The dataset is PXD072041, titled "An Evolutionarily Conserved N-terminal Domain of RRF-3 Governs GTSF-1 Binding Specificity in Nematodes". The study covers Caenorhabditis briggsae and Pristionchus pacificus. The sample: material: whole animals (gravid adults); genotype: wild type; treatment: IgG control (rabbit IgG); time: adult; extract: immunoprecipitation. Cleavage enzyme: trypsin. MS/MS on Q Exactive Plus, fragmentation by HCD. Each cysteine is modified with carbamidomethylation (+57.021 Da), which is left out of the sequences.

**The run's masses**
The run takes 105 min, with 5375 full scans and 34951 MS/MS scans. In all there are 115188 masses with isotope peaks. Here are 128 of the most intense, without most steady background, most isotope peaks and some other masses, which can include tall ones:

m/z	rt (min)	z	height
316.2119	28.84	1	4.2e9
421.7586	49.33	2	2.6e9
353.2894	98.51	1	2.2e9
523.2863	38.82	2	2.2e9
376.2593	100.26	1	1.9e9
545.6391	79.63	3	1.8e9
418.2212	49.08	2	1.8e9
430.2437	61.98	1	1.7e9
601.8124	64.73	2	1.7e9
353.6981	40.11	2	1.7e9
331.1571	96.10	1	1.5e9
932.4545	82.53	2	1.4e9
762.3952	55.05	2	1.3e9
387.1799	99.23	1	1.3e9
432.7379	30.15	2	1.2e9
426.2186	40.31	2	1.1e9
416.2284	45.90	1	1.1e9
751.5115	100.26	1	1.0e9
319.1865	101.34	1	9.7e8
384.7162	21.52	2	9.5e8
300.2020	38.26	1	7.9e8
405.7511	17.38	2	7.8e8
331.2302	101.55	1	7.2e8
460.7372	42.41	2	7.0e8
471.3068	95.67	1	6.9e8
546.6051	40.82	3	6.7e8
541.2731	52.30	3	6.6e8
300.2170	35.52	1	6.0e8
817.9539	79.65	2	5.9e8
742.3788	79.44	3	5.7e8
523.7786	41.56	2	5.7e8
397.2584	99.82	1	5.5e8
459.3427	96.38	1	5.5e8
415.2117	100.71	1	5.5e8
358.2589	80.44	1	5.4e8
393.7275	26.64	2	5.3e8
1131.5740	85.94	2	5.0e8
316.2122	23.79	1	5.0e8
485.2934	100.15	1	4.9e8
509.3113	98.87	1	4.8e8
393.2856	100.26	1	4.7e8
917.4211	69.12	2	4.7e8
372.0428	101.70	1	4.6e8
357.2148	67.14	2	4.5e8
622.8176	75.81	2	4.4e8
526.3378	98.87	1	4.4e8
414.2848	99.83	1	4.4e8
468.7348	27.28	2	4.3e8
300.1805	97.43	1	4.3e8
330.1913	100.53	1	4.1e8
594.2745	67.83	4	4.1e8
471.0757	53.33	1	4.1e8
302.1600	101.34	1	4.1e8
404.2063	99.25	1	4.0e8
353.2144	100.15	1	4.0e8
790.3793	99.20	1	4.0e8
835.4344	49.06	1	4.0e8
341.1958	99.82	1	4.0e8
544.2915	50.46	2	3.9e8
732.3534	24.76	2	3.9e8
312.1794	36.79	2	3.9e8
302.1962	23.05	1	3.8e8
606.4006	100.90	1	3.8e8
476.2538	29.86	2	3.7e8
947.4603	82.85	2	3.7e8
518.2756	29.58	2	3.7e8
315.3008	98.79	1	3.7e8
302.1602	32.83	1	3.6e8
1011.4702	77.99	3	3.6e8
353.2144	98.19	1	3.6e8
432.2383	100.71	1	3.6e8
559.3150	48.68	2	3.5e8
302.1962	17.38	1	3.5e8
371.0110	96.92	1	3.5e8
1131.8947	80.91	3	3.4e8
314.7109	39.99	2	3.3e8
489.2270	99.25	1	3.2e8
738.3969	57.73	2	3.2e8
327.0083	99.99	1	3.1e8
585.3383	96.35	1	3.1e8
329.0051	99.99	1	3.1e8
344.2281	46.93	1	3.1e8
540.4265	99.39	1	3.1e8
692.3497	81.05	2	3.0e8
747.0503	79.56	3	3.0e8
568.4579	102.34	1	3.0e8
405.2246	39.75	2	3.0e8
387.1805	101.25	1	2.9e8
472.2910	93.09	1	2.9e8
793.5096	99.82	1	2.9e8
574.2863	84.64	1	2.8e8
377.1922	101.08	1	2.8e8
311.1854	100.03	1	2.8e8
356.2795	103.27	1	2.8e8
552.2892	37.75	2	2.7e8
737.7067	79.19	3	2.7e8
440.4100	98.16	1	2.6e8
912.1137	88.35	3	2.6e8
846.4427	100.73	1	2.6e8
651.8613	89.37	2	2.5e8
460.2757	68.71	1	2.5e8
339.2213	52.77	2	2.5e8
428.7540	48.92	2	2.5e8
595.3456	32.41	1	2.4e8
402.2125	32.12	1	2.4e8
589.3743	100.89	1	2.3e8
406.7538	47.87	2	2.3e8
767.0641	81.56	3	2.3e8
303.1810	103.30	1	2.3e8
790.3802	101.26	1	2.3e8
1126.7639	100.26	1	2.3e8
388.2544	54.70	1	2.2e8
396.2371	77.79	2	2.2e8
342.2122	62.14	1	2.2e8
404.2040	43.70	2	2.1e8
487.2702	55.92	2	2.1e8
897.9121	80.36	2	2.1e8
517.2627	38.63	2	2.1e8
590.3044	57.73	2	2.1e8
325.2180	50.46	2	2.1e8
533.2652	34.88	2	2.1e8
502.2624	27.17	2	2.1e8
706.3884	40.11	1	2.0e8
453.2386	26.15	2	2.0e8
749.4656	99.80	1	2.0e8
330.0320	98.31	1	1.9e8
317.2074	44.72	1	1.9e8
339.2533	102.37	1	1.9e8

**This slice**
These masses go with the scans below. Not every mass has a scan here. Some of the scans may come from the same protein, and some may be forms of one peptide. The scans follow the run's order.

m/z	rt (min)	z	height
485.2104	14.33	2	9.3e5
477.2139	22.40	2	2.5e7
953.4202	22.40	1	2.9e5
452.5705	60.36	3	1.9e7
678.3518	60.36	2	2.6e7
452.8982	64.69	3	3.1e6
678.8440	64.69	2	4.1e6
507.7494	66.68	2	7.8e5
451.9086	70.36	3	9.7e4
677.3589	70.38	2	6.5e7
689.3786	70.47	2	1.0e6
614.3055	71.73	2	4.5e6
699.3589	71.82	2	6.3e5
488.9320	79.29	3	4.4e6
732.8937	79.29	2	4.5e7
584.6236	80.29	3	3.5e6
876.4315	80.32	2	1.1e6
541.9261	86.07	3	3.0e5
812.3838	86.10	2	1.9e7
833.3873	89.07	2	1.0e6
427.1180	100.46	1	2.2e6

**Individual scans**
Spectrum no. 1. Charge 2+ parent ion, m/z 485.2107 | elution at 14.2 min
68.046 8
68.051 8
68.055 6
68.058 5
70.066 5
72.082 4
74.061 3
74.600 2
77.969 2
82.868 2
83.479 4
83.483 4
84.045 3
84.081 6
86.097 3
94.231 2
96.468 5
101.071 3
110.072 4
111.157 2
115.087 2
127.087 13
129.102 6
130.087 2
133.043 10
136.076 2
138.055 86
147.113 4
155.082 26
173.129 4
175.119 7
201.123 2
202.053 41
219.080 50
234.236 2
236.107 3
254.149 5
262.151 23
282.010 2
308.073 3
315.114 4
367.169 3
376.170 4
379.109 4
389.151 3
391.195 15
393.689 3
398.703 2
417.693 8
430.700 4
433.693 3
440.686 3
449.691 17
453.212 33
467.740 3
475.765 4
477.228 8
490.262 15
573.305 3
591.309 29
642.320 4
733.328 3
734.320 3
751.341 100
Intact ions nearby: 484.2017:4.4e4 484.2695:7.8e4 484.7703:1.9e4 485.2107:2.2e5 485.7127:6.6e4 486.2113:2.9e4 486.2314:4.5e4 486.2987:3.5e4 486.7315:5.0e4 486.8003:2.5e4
Candidate sequences:
  AM[+15.9949]CTVESR - 99%
Fragment assignments: imm. V = 72.082 | imm. T = 74.061 | imm. E-H2O = 84.045 | imm. C(cam) = 133.043 | b2-CH4SO = 155.082 | int TV-CO = 173.129 | y1 = 175.119 | int TV = 201.123 | b2 = 219.080 | y2 = 262.151 | int M[+15.9949]C = 308.073 | b3-CH4SO = 315.114 | y6-H2O++ = 367.169 | y6++ = 376.170 | b3 = 379.109 | y3 = 391.195 | y7-CH4SO++ = 417.693 | y7-H2O++ = 440.686 | y7++ = 449.691 | precursor-CH4SO++ = 453.212 | y4 = 490.262 | y5-H2O = 573.305 | y5 = 591.309 | y6-H2O = 733.328 | y6-NH3 = 734.320 | y6 = 751.341

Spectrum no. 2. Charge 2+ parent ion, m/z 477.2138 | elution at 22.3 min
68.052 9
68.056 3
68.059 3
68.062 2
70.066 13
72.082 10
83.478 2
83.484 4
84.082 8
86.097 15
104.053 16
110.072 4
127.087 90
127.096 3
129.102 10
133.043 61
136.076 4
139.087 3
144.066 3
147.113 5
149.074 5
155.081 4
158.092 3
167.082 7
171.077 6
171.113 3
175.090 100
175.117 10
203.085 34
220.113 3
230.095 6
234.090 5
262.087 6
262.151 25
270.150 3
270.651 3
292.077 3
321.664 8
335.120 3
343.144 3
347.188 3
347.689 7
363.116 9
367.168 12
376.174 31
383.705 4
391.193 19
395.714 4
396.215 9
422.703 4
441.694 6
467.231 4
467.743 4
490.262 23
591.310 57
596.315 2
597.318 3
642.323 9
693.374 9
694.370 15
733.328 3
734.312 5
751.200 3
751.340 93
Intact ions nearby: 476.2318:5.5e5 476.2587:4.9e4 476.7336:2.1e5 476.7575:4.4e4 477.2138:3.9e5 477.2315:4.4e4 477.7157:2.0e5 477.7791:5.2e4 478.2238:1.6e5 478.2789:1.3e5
Compared with scan 1, this peptide measures about 15.99 Da lighter. Shared peaks include that scan's y1, y2, y3, y4, y5, y6 and y6++. Shifted by that mass, divided by the ion's charge: scan 1's b2 to 203.085, b3 to 363.116, y7++ to 441.694.
Candidate sequences:
  AMCTVESR - 99%
Fragment assignments: imm. V = 72.082 | imm. M = 104.053 | imm. C(cam) = 133.043 | y1-NH3 = 158.092 | a2 = 175.090 | y1 = 175.117 | b2 = 203.085 | int CT-CO = 234.090 | int CT = 262.087 | y2 = 262.151 | int MC = 292.077 | a3 = 335.120 | b3 = 363.116 | y6-H2O++ = 367.168 | y6++ = 376.174 | y3 = 391.193 | y7++ = 441.694 | y4 = 490.262 | y5 = 591.310 | y6-H2O = 733.328 | y6-NH3 = 734.312 | y6 = 751.340

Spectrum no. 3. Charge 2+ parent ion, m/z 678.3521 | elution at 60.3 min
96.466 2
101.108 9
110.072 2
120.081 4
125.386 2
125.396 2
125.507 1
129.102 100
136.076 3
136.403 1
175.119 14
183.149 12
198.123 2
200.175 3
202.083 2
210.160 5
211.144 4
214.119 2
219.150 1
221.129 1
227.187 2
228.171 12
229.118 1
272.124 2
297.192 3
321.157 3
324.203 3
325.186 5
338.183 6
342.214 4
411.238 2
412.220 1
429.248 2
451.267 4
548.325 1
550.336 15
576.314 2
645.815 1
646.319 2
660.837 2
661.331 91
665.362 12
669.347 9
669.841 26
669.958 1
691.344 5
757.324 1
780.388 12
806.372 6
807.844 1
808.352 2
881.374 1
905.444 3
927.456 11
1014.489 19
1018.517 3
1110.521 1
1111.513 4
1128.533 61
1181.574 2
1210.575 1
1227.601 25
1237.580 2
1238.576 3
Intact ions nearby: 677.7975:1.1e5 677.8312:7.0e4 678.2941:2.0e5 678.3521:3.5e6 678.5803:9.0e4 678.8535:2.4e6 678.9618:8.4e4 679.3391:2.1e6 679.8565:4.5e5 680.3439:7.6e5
Candidate sequences:
  KVNSFDDVIYR - 99%
Fragment assignments: a1 = 101.108 | imm. F = 120.081 | imm. Y = 136.076 | y1 = 175.119 | a2 = 200.175 | int NS = 202.083 | b2-H2O = 210.160 | b2-NH3 = 211.144 | int VN = 214.119 | b2 = 228.171 | y2-NH3 = 321.157 | b3-H2O = 324.203 | b3-NH3 = 325.186 | y2 = 338.183 | b3 = 342.214 | b4-H2O = 411.238 | b4-NH3 = 412.220 | b4 = 429.248 | y3 = 451.267 | y4 = 550.336 | b5 = 576.314 | y5 = 665.362 | precursor-H2O++ = 669.347 | precursor-NH3++ = 669.841 | b6 = 691.344 | y6 = 780.388 | b7 = 806.372 | b8 = 905.444 | y7 = 927.456 | y8 = 1014.489 | b9 = 1018.517 | y9-H2O = 1110.521 | y9-NH3 = 1111.513 | y9 = 1128.533 | b10 = 1181.574 | y10-NH3 = 1210.575 | y10 = 1227.601

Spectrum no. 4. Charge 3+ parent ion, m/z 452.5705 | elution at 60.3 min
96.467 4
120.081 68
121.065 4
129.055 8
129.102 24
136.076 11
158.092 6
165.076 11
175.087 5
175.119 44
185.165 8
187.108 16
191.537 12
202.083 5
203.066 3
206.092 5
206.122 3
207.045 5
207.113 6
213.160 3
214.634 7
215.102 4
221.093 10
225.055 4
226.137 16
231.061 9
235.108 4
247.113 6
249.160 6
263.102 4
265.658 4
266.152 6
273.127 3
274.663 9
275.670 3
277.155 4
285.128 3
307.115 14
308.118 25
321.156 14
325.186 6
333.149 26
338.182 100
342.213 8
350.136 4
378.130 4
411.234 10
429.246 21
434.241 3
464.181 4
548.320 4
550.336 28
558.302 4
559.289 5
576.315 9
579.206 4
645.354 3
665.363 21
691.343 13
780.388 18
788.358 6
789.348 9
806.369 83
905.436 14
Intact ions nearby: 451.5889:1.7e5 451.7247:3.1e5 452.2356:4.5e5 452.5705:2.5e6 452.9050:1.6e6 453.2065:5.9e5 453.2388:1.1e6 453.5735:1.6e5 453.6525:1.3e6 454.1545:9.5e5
The same neutral mass as scan 3, in a different charge state and at about the same time. Shared peaks include that scan's b6, b7, b8, y1, y2, y4, y5 and y6.
Candidate sequences:
  KVNSFDDVIYR - 99%
Fragment assignments: imm. F = 120.081 | imm. Y = 136.076 | y1-NH3 = 158.092 | y1 = 175.119 | int VI-CO = 185.165 | int DV-CO = 187.108 | int NS = 202.083 | int DD-CO = 203.066 | b4-H2O++ = 206.122 | int SF-CO = 207.113 | int VI = 213.160 | int DV = 215.102 | y3++ = 226.137 | int DD = 231.061 | int SF = 235.108 | int IY-CO = 249.160 | int FD = 263.102 | y4++ = 275.670 | int IY = 277.155 | y2-NH3 = 321.156 | b3-NH3 = 325.186 | y2 = 338.182 | b3 = 342.213 | int SFD = 350.136 | int FDD = 378.130 | b4-H2O = 411.234 | b4 = 429.246 | y3-NH3 = 434.241 | int NSFD = 464.181 | a5 = 548.320 | y4 = 550.336 | b5-H2O = 558.302 | b5-NH3 = 559.289 | b5 = 576.315 | y5 = 665.363 | b6 = 691.343 | y6 = 780.388 | b7-H2O = 788.358 | b7-NH3 = 789.348 | b7 = 806.369 | b8 = 905.436

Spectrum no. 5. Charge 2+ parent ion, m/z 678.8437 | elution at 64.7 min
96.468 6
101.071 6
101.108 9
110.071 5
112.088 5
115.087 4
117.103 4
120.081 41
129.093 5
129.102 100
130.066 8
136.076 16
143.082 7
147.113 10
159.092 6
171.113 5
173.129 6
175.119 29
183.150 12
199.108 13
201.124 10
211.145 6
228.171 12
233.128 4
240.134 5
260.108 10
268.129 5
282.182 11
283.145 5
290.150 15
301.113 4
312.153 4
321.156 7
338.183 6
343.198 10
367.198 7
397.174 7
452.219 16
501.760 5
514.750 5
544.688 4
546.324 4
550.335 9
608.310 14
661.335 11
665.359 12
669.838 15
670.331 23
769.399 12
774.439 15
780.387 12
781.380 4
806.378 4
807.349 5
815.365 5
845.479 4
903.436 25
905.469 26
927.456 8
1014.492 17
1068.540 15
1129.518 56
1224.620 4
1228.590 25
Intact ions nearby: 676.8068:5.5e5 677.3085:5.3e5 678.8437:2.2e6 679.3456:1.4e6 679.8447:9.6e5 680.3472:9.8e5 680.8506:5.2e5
Relative to scan 4, the neutral mass is about 0.98 Da heavier. The peaks in common include that scan's y1, y2, y4, y5 and y6. Moved by the same mass: that scan's b3 to 343.198, b7 to 807.349.
Candidate sequences:
  KVN[+0.9840]SFDDVIYR - 99%
Fragment assignments: a1 = 101.108 | imm. R-NH3 = 112.088 | imm. F = 120.081 | imm. Y = 136.076 | y1 = 175.119 | b2-NH3 = 211.145 | b2 = 228.171 | y2-NH3 = 321.156 | y2 = 338.183 | b3 = 343.198 | y4 = 550.335 | y5 = 665.359 | precursor-H2O++ = 669.838 | precursor-NH3++ = 670.331 | y6 = 780.387 | b7 = 807.349 | y7 = 927.456 | y8 = 1014.492 | y9 = 1129.518 | y10 = 1228.590

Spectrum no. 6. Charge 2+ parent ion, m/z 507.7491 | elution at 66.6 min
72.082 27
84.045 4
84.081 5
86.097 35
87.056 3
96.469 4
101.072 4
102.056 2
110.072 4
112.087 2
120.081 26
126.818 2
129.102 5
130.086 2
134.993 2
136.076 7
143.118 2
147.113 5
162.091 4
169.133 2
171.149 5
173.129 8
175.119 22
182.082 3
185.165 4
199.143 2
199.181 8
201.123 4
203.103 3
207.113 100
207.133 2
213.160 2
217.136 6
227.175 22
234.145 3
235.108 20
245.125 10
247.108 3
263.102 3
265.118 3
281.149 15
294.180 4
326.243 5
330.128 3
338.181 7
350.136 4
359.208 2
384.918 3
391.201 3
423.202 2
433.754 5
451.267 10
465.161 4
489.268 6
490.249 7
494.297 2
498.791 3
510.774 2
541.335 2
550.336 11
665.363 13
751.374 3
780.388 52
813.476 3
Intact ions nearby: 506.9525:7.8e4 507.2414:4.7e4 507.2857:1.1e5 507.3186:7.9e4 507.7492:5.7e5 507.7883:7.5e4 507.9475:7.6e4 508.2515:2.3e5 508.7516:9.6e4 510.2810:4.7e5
Against scan 3, this peptide measures about 341.21 Da lighter. The peaks in common include scan 3's y1, y2, y3, y4, y5 and y6. Shifted by that mass: scan 3's b5 to 235.108 (b2 here), b6 to 350.136 (b3 here), b7 to 465.161 (b4 here).
Candidate sequences:
  SFDDVIYR - 99%
Fragment assignments: imm. V = 72.082 | imm. L/I = 86.097 | imm. R-NH3 = 112.087 | imm. F = 120.081 | imm. Y = 136.076 | y1 = 175.119 | int VI-CO = 185.165 | a2 = 207.113 | int VI = 213.160 | b2 = 235.108 | int FD = 263.102 | int DDV = 330.128 | y2 = 338.181 | b3 = 350.136 | y3 = 451.267 | b4 = 465.161 | y4 = 550.336 | y5 = 665.363 | y6 = 780.388

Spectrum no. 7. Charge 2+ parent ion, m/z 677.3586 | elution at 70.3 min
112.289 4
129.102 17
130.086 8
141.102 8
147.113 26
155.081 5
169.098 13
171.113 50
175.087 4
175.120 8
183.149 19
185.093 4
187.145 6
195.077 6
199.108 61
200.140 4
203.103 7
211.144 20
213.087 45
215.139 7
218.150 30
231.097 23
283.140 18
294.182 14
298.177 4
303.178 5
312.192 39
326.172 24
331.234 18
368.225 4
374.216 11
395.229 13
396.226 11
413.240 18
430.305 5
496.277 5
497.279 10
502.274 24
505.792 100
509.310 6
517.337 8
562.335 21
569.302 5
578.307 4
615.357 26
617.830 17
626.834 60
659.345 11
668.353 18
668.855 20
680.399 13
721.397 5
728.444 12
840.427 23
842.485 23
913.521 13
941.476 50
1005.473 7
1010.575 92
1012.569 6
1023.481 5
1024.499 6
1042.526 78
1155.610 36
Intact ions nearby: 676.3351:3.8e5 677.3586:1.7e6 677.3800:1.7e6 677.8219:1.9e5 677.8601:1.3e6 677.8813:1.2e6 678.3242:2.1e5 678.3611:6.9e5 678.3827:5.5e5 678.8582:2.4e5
Candidate sequences:
  TPLTTCYSVLAK - 99%
Fragment assignments: y1-H2O = 129.102 | y1-NH3 = 130.086 | y1 = 147.113 | a2 = 171.113 | int PL-CO = 183.149 | int TT-H2O = 185.093 | int LT-CO = 187.145 | b2 = 199.108 | y2-H2O = 200.140 | int TT = 203.103 | int PL = 211.144 | int LT = 215.139 | y2 = 218.150 | b3-H2O = 294.182 | b3 = 312.192 | y3 = 331.234 | b4-H2O = 395.229 | b4 = 413.240 | y4 = 430.305 | b5-H2O = 496.277 | y5 = 517.337 | y10-H2O++ = 569.302 | y10++ = 578.307 | y11-H2O++ = 617.830 | y11++ = 626.834 | precursor-H2O++ = 668.353 | precursor-H2O++ 13C = 668.855 | y6 = 680.399 | y7 = 840.427 | y8 = 941.476 | b9-H2O = 1005.473 | b9 = 1023.481 | y9 = 1042.526 | y10 = 1155.610

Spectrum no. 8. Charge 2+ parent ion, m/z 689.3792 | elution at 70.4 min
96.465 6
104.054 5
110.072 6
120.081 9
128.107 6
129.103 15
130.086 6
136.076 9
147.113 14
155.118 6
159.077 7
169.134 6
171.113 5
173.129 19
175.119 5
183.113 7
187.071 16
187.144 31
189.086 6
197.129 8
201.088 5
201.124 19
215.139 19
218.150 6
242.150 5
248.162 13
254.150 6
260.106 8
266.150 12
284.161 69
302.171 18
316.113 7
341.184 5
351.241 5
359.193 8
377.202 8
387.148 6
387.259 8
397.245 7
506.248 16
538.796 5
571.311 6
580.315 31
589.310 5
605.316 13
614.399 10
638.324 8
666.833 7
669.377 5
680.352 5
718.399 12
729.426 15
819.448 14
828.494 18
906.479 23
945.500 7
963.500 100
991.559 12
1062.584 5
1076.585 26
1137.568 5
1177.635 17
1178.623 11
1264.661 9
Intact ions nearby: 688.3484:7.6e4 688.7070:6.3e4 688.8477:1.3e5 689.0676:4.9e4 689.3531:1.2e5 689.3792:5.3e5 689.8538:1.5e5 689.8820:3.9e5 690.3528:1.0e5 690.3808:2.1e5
Candidate sequences:
  LSTLGSTLVEETK - 99%
Fragment assignments: y1-H2O = 129.103 | y1-NH3 = 130.086 | y1 = 147.113 | int LG = 171.113 | a2 = 173.129 | b2-H2O = 183.113 | int TL-CO = 187.144 | int ST = 189.086 | int TL-H2O = 197.129 | b2 = 201.124 | int TL = 215.139 | y2 = 248.162 | b3-H2O = 284.161 | b3 = 302.171 | y3-H2O = 359.193 | y3 = 377.202 | b4-H2O = 397.245 | y4 = 506.248 | y10++ = 538.796 | y11-H2O++ = 580.315 | y5 = 605.316 | y6 = 718.399 | y7 = 819.448 | y8 = 906.479 | y9 = 963.500 | y10 = 1076.585 | y11 = 1177.635 | y12 = 1264.661

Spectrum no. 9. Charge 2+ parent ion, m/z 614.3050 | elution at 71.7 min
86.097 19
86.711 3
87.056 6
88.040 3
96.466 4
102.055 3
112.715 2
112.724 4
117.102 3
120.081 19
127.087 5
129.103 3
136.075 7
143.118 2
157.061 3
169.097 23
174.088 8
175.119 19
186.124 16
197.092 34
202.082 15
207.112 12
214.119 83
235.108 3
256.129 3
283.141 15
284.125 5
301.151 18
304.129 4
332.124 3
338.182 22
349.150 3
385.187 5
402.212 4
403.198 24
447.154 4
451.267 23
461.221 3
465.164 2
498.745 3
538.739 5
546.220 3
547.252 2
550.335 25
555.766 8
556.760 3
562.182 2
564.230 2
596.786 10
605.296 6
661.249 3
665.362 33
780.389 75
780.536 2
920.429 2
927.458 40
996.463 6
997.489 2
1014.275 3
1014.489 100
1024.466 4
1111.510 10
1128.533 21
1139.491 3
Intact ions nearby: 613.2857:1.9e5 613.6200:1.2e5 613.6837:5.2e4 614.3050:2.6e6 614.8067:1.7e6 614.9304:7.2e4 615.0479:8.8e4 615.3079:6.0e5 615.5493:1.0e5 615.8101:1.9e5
Relative to scan 3, the neutral mass is about 128.09 Da lighter. The peaks in common include scan 3's y2, y3, y4, y5, y6, y7, y8 and y9. Shifted by that mass: scan 3's b3 to 214.119 (b2 here), b4 to 301.151 (b3 here).
Candidate sequences:
  VNSFDDVIYR - 99%
Fragment assignments: imm. L/I = 86.097 | imm. N = 87.056 | imm. D = 88.040 | imm. F = 120.081 | imm. Y = 136.075 | int NS-CO = 174.088 | y1 = 175.119 | a2 = 186.124 | b2-NH3 = 197.092 | int NS = 202.082 | int SF-CO = 207.112 | b2 = 214.119 | int SF = 235.108 | b3-H2O = 283.141 | b3-NH3 = 284.125 | b3 = 301.151 | y2 = 338.182 | int NSF = 349.150 | y3 = 451.267 | int SFDD = 465.164 | y8-H2O++ = 498.745 | b5-NH3 = 546.220 | y4 = 550.335 | y9-H2O++ = 555.766 | precursor-H2O++ = 605.296 | b6-NH3 = 661.249 | y5 = 665.362 | y6 = 780.389 | y7 = 927.458 | y8 = 1014.489 | y9-NH3 = 1111.510 | y9 = 1128.533

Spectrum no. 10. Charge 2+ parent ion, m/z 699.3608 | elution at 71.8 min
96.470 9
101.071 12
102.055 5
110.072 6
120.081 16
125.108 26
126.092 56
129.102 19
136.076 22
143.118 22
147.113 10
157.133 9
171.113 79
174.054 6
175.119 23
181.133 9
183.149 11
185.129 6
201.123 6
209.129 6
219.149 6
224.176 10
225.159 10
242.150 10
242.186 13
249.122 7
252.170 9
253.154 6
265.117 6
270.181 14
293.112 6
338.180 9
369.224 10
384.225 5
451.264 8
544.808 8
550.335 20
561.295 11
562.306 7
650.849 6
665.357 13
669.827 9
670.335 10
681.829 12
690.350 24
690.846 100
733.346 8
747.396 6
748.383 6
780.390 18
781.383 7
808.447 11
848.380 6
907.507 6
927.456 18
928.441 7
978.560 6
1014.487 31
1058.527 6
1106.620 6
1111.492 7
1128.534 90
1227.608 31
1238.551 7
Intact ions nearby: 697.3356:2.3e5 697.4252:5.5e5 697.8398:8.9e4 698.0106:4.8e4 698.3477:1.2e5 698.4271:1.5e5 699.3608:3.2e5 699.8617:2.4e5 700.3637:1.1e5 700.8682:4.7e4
Compared with scan 4, the neutral mass is about 42.02 Da heavier. The peaks in common include scan 4's y1, y2, y4, y5 and y6. Moved by the same mass: that scan's b3 to 384.225, b6 to 733.346, b7 to 848.380.
Candidate sequences:
  [+42.0106]-KVNSFDDVIYR - 90%
Fragment assignments: imm. F = 120.081 | imm. Y = 136.076 | a1 = 143.118 | b1 = 171.113 | y1 = 175.119 | a2 = 242.186 | b2-H2O = 252.170 | b2-NH3 = 253.154 | b2 = 270.181 | y2 = 338.180 | b3 = 384.225 | y3 = 451.264 | y4 = 550.335 | y5 = 665.357 | precursor-H2O++ = 690.350 | precursor-NH3++ = 690.846 | b6 = 733.346 | y6 = 780.390 | b7 = 848.380 | y7 = 927.456 | y8 = 1014.487 | y9 = 1128.534 | y10 = 1227.608

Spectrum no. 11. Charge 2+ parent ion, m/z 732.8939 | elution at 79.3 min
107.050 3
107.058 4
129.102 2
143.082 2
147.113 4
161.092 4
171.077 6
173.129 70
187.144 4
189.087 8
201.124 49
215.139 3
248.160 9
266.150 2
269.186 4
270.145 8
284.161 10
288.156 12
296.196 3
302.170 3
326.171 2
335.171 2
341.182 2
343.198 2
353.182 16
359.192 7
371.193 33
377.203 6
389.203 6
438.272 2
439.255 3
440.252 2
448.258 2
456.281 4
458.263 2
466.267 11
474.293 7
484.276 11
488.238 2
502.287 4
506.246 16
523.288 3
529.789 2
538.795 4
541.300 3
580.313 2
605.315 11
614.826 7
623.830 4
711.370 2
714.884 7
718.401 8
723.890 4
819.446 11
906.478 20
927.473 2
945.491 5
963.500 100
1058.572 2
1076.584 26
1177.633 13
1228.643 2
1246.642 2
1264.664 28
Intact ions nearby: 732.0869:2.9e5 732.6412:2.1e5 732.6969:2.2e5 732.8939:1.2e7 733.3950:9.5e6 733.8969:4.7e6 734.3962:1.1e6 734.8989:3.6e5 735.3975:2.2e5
Relative to scan 8, the neutral mass is about 87.03 Da heavier. The peaks in common include that scan's y6, y7, y8, y9, y10, y10++, y11 and y12. Moved by the same mass: scan 8's b2 to 288.156 (b3 here), b3 to 389.203 (b4 here).
Candidate sequences:
  SLSTLGSTLVEETK - 99%
Fragment assignments: y1-H2O = 129.102 | y1 = 147.113 | int ST-CO = 161.092 | int ST-H2O = 171.077 | a2 = 173.129 | int TL-CO = 187.144 | int ST = 189.087 | b2 = 201.124 | int TL = 215.139 | y2 = 248.160 | b3-H2O = 270.145 | int LST-H2O = 284.161 | b3 = 288.156 | int LST = 302.170 | y3-H2O = 359.192 | b4-H2O = 371.193 | y3 = 377.203 | b4 = 389.203 | a5 = 474.293 | b5-H2O = 484.276 | y4-H2O = 488.238 | b5 = 502.287 | y4 = 506.246 | y10-H2O++ = 529.789 | y10++ = 538.795 | b6-H2O = 541.300 | y11-H2O++ = 580.313 | y5 = 605.315 | y12-H2O++ = 623.830 | y6 = 718.401 | precursor-H2O++ = 723.890 | y7 = 819.446 | y8 = 906.478 | y9-H2O = 945.491 | y9 = 963.500 | y10-H2O = 1058.572 | y10 = 1076.584 | y11 = 1177.633 | y12 = 1264.664

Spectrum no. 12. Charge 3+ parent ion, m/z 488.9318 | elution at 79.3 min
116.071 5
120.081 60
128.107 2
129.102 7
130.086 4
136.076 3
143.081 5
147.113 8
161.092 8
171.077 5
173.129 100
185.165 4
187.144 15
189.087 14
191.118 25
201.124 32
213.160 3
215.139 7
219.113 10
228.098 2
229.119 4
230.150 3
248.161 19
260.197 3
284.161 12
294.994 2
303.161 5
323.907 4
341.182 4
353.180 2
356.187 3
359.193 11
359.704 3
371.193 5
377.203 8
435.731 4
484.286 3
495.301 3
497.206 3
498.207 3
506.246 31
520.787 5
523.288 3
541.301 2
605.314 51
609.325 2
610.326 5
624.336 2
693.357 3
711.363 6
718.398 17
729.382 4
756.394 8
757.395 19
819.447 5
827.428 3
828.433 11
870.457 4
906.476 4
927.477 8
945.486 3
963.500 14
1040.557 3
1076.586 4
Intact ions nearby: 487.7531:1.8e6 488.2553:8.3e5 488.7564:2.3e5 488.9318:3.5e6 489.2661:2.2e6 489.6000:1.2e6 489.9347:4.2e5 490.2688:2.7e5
The same neutral mass as scan 11, at another charge and at about the same time. Recurring here: scan 11's y3, y4, y5, y6, y7, y8, y9 and y10.
Candidate sequences:
  SLSTLGSTLVEETK - 99%
Fragment assignments: y2-NH3++ = 116.071 | y1-H2O = 129.102 | y1-NH3 = 130.086 | y1 = 147.113 | int ST-CO = 161.092 | int ST-H2O = 171.077 | a2 = 173.129 | int LV-CO = 185.165 | int TL-CO = 187.144 | int ST = 189.087 | b2 = 201.124 | int LV = 213.160 | int TL = 215.139 | int VE = 229.119 | y2-H2O = 230.150 | y2 = 248.161 | y5++ = 303.161 | y3-H2O = 359.193 | y6++ = 359.704 | b4-H2O = 371.193 | y3 = 377.203 | y4 = 506.246 | b6-H2O = 541.301 | y5 = 605.314 | y6 = 718.398 | b8-H2O = 729.382 | y7 = 819.447 | y8 = 906.476 | y9-H2O = 945.486 | y9 = 963.500 | y10 = 1076.586

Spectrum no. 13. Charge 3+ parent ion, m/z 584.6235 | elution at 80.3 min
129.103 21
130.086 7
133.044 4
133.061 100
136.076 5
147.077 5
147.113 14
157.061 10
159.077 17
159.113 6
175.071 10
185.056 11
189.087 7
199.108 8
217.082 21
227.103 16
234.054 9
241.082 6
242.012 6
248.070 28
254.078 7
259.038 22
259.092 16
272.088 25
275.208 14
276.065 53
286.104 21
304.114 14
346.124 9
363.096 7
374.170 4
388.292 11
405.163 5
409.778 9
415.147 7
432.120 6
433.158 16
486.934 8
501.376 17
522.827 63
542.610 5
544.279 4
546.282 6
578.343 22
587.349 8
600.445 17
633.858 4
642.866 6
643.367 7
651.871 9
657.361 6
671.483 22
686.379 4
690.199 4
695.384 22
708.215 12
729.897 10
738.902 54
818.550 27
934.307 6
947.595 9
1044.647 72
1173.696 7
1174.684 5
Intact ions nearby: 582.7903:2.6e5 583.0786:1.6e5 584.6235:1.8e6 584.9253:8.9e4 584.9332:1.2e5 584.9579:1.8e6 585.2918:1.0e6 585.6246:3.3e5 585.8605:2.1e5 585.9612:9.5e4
Candidate sequences:
  DCSSEEPEFAVLLKK - 99%
Fragment assignments: y1-H2O = 129.103 | y1-NH3 = 130.086 | imm. C(cam) = 133.044 | int SS-CO = 147.077 | y1 = 147.113 | int SS-H2O = 157.061 | int SS = 175.071 | int SE-CO = 189.087 | int EP-CO = 199.108 | int SE = 217.082 | int EP = 227.103 | int EE-H2O = 241.082 | a2 = 248.070 | int EE = 259.092 | y2 = 275.208 | b2 = 276.065 | int SSE-H2O = 286.104 | int SSE = 304.114 | int SEE = 346.124 | b3 = 363.096 | int PEF = 374.170 | y3 = 388.292 | y7++ = 409.778 | b4-H2O = 432.120 | int SSEE = 433.158 | y4 = 501.376 | y9++ = 522.827 | int PEFAV = 544.279 | y14+++ = 546.282 | y10-H2O++ = 578.343 | y10++ = 587.349 | y5 = 600.445 | y11-H2O++ = 642.866 | y11-H2O++ 13C = 643.367 | y11++ = 651.871 | int PEFAVL = 657.361 | y6 = 671.483 | y12-H2O++ = 686.379 | b6-H2O = 690.199 | y12++ = 695.384 | b6 = 708.215 | y13-H2O++ = 729.897 | y13++ = 738.902 | y7 = 818.550 | b8 = 934.307 | y8 = 947.595 | y9 = 1044.647 | y10 = 1173.696

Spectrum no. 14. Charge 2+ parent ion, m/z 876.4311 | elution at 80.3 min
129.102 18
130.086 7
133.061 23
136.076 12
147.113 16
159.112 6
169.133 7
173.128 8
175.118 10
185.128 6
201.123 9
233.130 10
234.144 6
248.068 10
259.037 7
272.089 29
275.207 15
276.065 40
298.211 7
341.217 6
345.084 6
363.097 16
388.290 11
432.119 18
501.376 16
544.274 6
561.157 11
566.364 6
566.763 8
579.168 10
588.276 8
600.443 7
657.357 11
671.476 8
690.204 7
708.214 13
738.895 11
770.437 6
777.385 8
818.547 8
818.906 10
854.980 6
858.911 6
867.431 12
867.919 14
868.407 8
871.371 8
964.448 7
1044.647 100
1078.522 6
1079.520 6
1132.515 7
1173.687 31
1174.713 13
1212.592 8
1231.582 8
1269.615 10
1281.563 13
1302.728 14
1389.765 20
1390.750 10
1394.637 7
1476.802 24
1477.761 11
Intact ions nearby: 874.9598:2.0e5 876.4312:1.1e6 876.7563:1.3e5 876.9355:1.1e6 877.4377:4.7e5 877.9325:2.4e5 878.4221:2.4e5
The same neutral mass as scan 13, at another charge and at about the same time. The peaks in common include scan 13's y3, y4, y5, y6, y7, y9, y10 and y13++.
Candidate sequences:
  DCSSEEPEFAVLLKK - 99%
Fragment assignments: y1-H2O = 129.102 | y1-NH3 = 130.086 | y1 = 147.113 | a2 = 248.068 | y2 = 275.207 | b2 = 276.065 | b3-H2O = 345.084 | b3 = 363.097 | y3 = 388.290 | b4-H2O = 432.119 | y4 = 501.376 | int PEFAV = 544.274 | b5-H2O = 561.157 | b5 = 579.168 | y5 = 600.443 | int PEFAVL = 657.357 | y6 = 671.476 | b6-H2O = 690.204 | b6 = 708.214 | y13++ = 738.895 | y7 = 818.547 | y14++ = 818.906 | precursor-H2O++ = 867.431 | precursor-NH3++ = 867.919 | y9 = 1044.647 | y10 = 1173.687 | y11 = 1302.728 | y12 = 1389.765 | y13 = 1476.802

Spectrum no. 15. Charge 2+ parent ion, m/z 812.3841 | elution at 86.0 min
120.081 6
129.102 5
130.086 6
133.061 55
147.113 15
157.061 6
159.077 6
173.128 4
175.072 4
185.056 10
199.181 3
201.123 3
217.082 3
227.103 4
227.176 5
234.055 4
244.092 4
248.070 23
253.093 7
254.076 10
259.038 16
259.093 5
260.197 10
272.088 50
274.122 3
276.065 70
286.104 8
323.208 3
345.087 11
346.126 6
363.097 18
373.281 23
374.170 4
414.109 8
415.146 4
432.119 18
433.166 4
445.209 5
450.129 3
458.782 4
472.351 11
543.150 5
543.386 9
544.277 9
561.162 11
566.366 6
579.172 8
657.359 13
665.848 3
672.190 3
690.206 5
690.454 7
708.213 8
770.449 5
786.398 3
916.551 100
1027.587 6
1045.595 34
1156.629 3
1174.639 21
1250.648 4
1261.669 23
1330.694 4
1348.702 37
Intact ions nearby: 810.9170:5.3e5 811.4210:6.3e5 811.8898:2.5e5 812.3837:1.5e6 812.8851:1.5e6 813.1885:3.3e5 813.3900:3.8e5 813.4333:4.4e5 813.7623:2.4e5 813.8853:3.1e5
Against scan 14, the neutral mass is about 128.09 Da lighter. Recurring here: that scan's b2, b3, b5, b6 and y1. Shifted by that mass: that scan's y3 to 260.197 (y2 here), y4 to 373.281 (y3 here), y5 to 472.351 (y4 here), y6 to 543.386 (y5 here), y7 to 690.454 (y6 here).
Candidate sequences:
  DCSSEEPEFAVLLK - 99%
Fragment assignments: imm. F = 120.081 | y1-H2O = 129.102 | y1-NH3 = 130.086 | y1 = 147.113 | int SS-H2O = 157.061 | int SS = 175.072 | int LL-CO = 199.181 | int SE = 217.082 | int EP = 227.103 | int LL = 227.176 | a2 = 248.070 | int EE = 259.093 | y2 = 260.197 | b2 = 276.065 | b3-H2O = 345.087 | int SEE = 346.126 | b3 = 363.097 | y3 = 373.281 | int PEF = 374.170 | b4-H2O = 432.119 | int PEFA = 445.209 | b4 = 450.129 | y8++ = 458.782 | y4 = 472.351 | y5 = 543.386 | int PEFAV = 544.277 | b5-H2O = 561.162 | b5 = 579.172 | int PEFAVL = 657.359 | y12-H2O++ = 665.848 | b6-H2O = 690.206 | y6 = 690.454 | b6 = 708.213 | y8 = 916.551 | y9-H2O = 1027.587 | y9 = 1045.595 | y10-H2O = 1156.629 | y10 = 1174.639 | y11 = 1261.669 | y12-H2O = 1330.694 | y12 = 1348.702

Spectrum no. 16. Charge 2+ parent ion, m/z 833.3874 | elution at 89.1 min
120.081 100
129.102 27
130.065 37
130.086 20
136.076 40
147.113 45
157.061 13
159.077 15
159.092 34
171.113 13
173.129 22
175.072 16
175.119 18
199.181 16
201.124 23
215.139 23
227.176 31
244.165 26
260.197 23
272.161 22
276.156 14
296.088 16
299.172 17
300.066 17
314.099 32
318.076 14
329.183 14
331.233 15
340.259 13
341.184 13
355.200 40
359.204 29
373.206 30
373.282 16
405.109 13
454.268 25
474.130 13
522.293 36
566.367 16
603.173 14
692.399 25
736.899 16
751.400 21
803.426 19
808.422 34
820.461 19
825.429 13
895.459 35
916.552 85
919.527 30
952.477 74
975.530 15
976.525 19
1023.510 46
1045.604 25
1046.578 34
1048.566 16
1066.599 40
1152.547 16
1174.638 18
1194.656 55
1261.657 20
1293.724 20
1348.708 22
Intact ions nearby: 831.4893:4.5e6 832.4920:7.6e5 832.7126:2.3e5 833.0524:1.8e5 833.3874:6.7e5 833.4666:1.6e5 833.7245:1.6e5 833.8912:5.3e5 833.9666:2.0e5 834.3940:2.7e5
Relative to scan 15, this peptide measures about 42.01 Da heavier. The peaks in common include scan 15's y1, y2, y3, y8, y9, y10, y11 and y12. Shifted by that mass: that scan's b2 to 318.076, b3 to 405.109.
Candidate sequences:
  [+42.0106]-DCSSEEPEFAVLLK - 80%
Fragment assignments: imm. F = 120.081 | y1-H2O = 129.102 | y1-NH3 = 130.086 | y1 = 147.113 | y2 = 260.197 | b2-H2O = 300.066 | b2 = 318.076 | y3 = 373.282 | b3 = 405.109 | b4-H2O = 474.130 | b5-H2O = 603.173 | y8 = 916.552 | y9 = 1045.604 | y10 = 1174.638 | y11 = 1261.657 | y12 = 1348.708

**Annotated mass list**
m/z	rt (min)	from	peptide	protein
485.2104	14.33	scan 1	AM[+15.9949]CTVESR	Vit-6 (A0A2A6BXK3)
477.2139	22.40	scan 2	AMCTVESR	Vit-6 (A0A2A6BXK3)
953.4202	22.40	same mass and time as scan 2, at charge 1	AMCTVESR	Vit-6 (A0A2A6BXK3)
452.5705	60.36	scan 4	KVNSFDDVIYR	Vit-6 (A0A2A6BXK3)
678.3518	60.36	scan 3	KVNSFDDVIYR	Vit-6 (A0A2A6BXK3)
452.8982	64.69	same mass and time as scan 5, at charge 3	KVN[+0.9840]SFDDVIYR	Vit-6 (A0A2A6BXK3)
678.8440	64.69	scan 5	KVN[+0.9840]SFDDVIYR	Vit-6 (A0A2A6BXK3)
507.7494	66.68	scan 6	SFDDVIYR	Vit-6 (A0A2A6BXK3)
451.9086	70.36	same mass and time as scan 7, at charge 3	TPLTTCYSVLAK	Vit-6 (A0A2A6BXK3)
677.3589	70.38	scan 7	TPLTTCYSVLAK	Vit-6 (A0A2A6BXK3)
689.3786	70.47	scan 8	LSTLGSTLVEETK	Vit-6 (A0A2A6BXK3)
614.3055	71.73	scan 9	VNSFDDVIYR	Vit-6 (A0A2A6BXK3)
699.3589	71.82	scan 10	[+42.0106]-KVNSFDDVIYR	Vit-6 (A0A2A6BXK3)
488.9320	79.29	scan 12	SLSTLGSTLVEETK	Vit-6 (A0A2A6BXK3)
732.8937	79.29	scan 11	SLSTLGSTLVEETK	Vit-6 (A0A2A6BXK3)
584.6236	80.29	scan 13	DCSSEEPEFAVLLKK	Vit-6 (A0A2A6BXK3)
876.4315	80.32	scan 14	DCSSEEPEFAVLLKK	Vit-6 (A0A2A6BXK3)
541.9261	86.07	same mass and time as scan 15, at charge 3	DCSSEEPEFAVLLK	Vit-6 (A0A2A6BXK3)
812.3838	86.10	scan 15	DCSSEEPEFAVLLK	Vit-6 (A0A2A6BXK3)
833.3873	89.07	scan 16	[+42.0106]-DCSSEEPEFAVLLK (uncertain)	Vit-6 (A0A2A6BXK3), if the peptide is right
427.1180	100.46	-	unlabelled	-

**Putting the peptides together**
- Scans 1, 2, 3, 4, 5, 6, 7, 8, 9, 10, 11, 12, 13, 14 and 15: 9 peptides of Vit-6 (WBGene00278499, A0A2A6BXK3, Pristionchus pacificus). These scans cover residues 1393-1452 of its 1720 residues. Scan 16 may belong here too.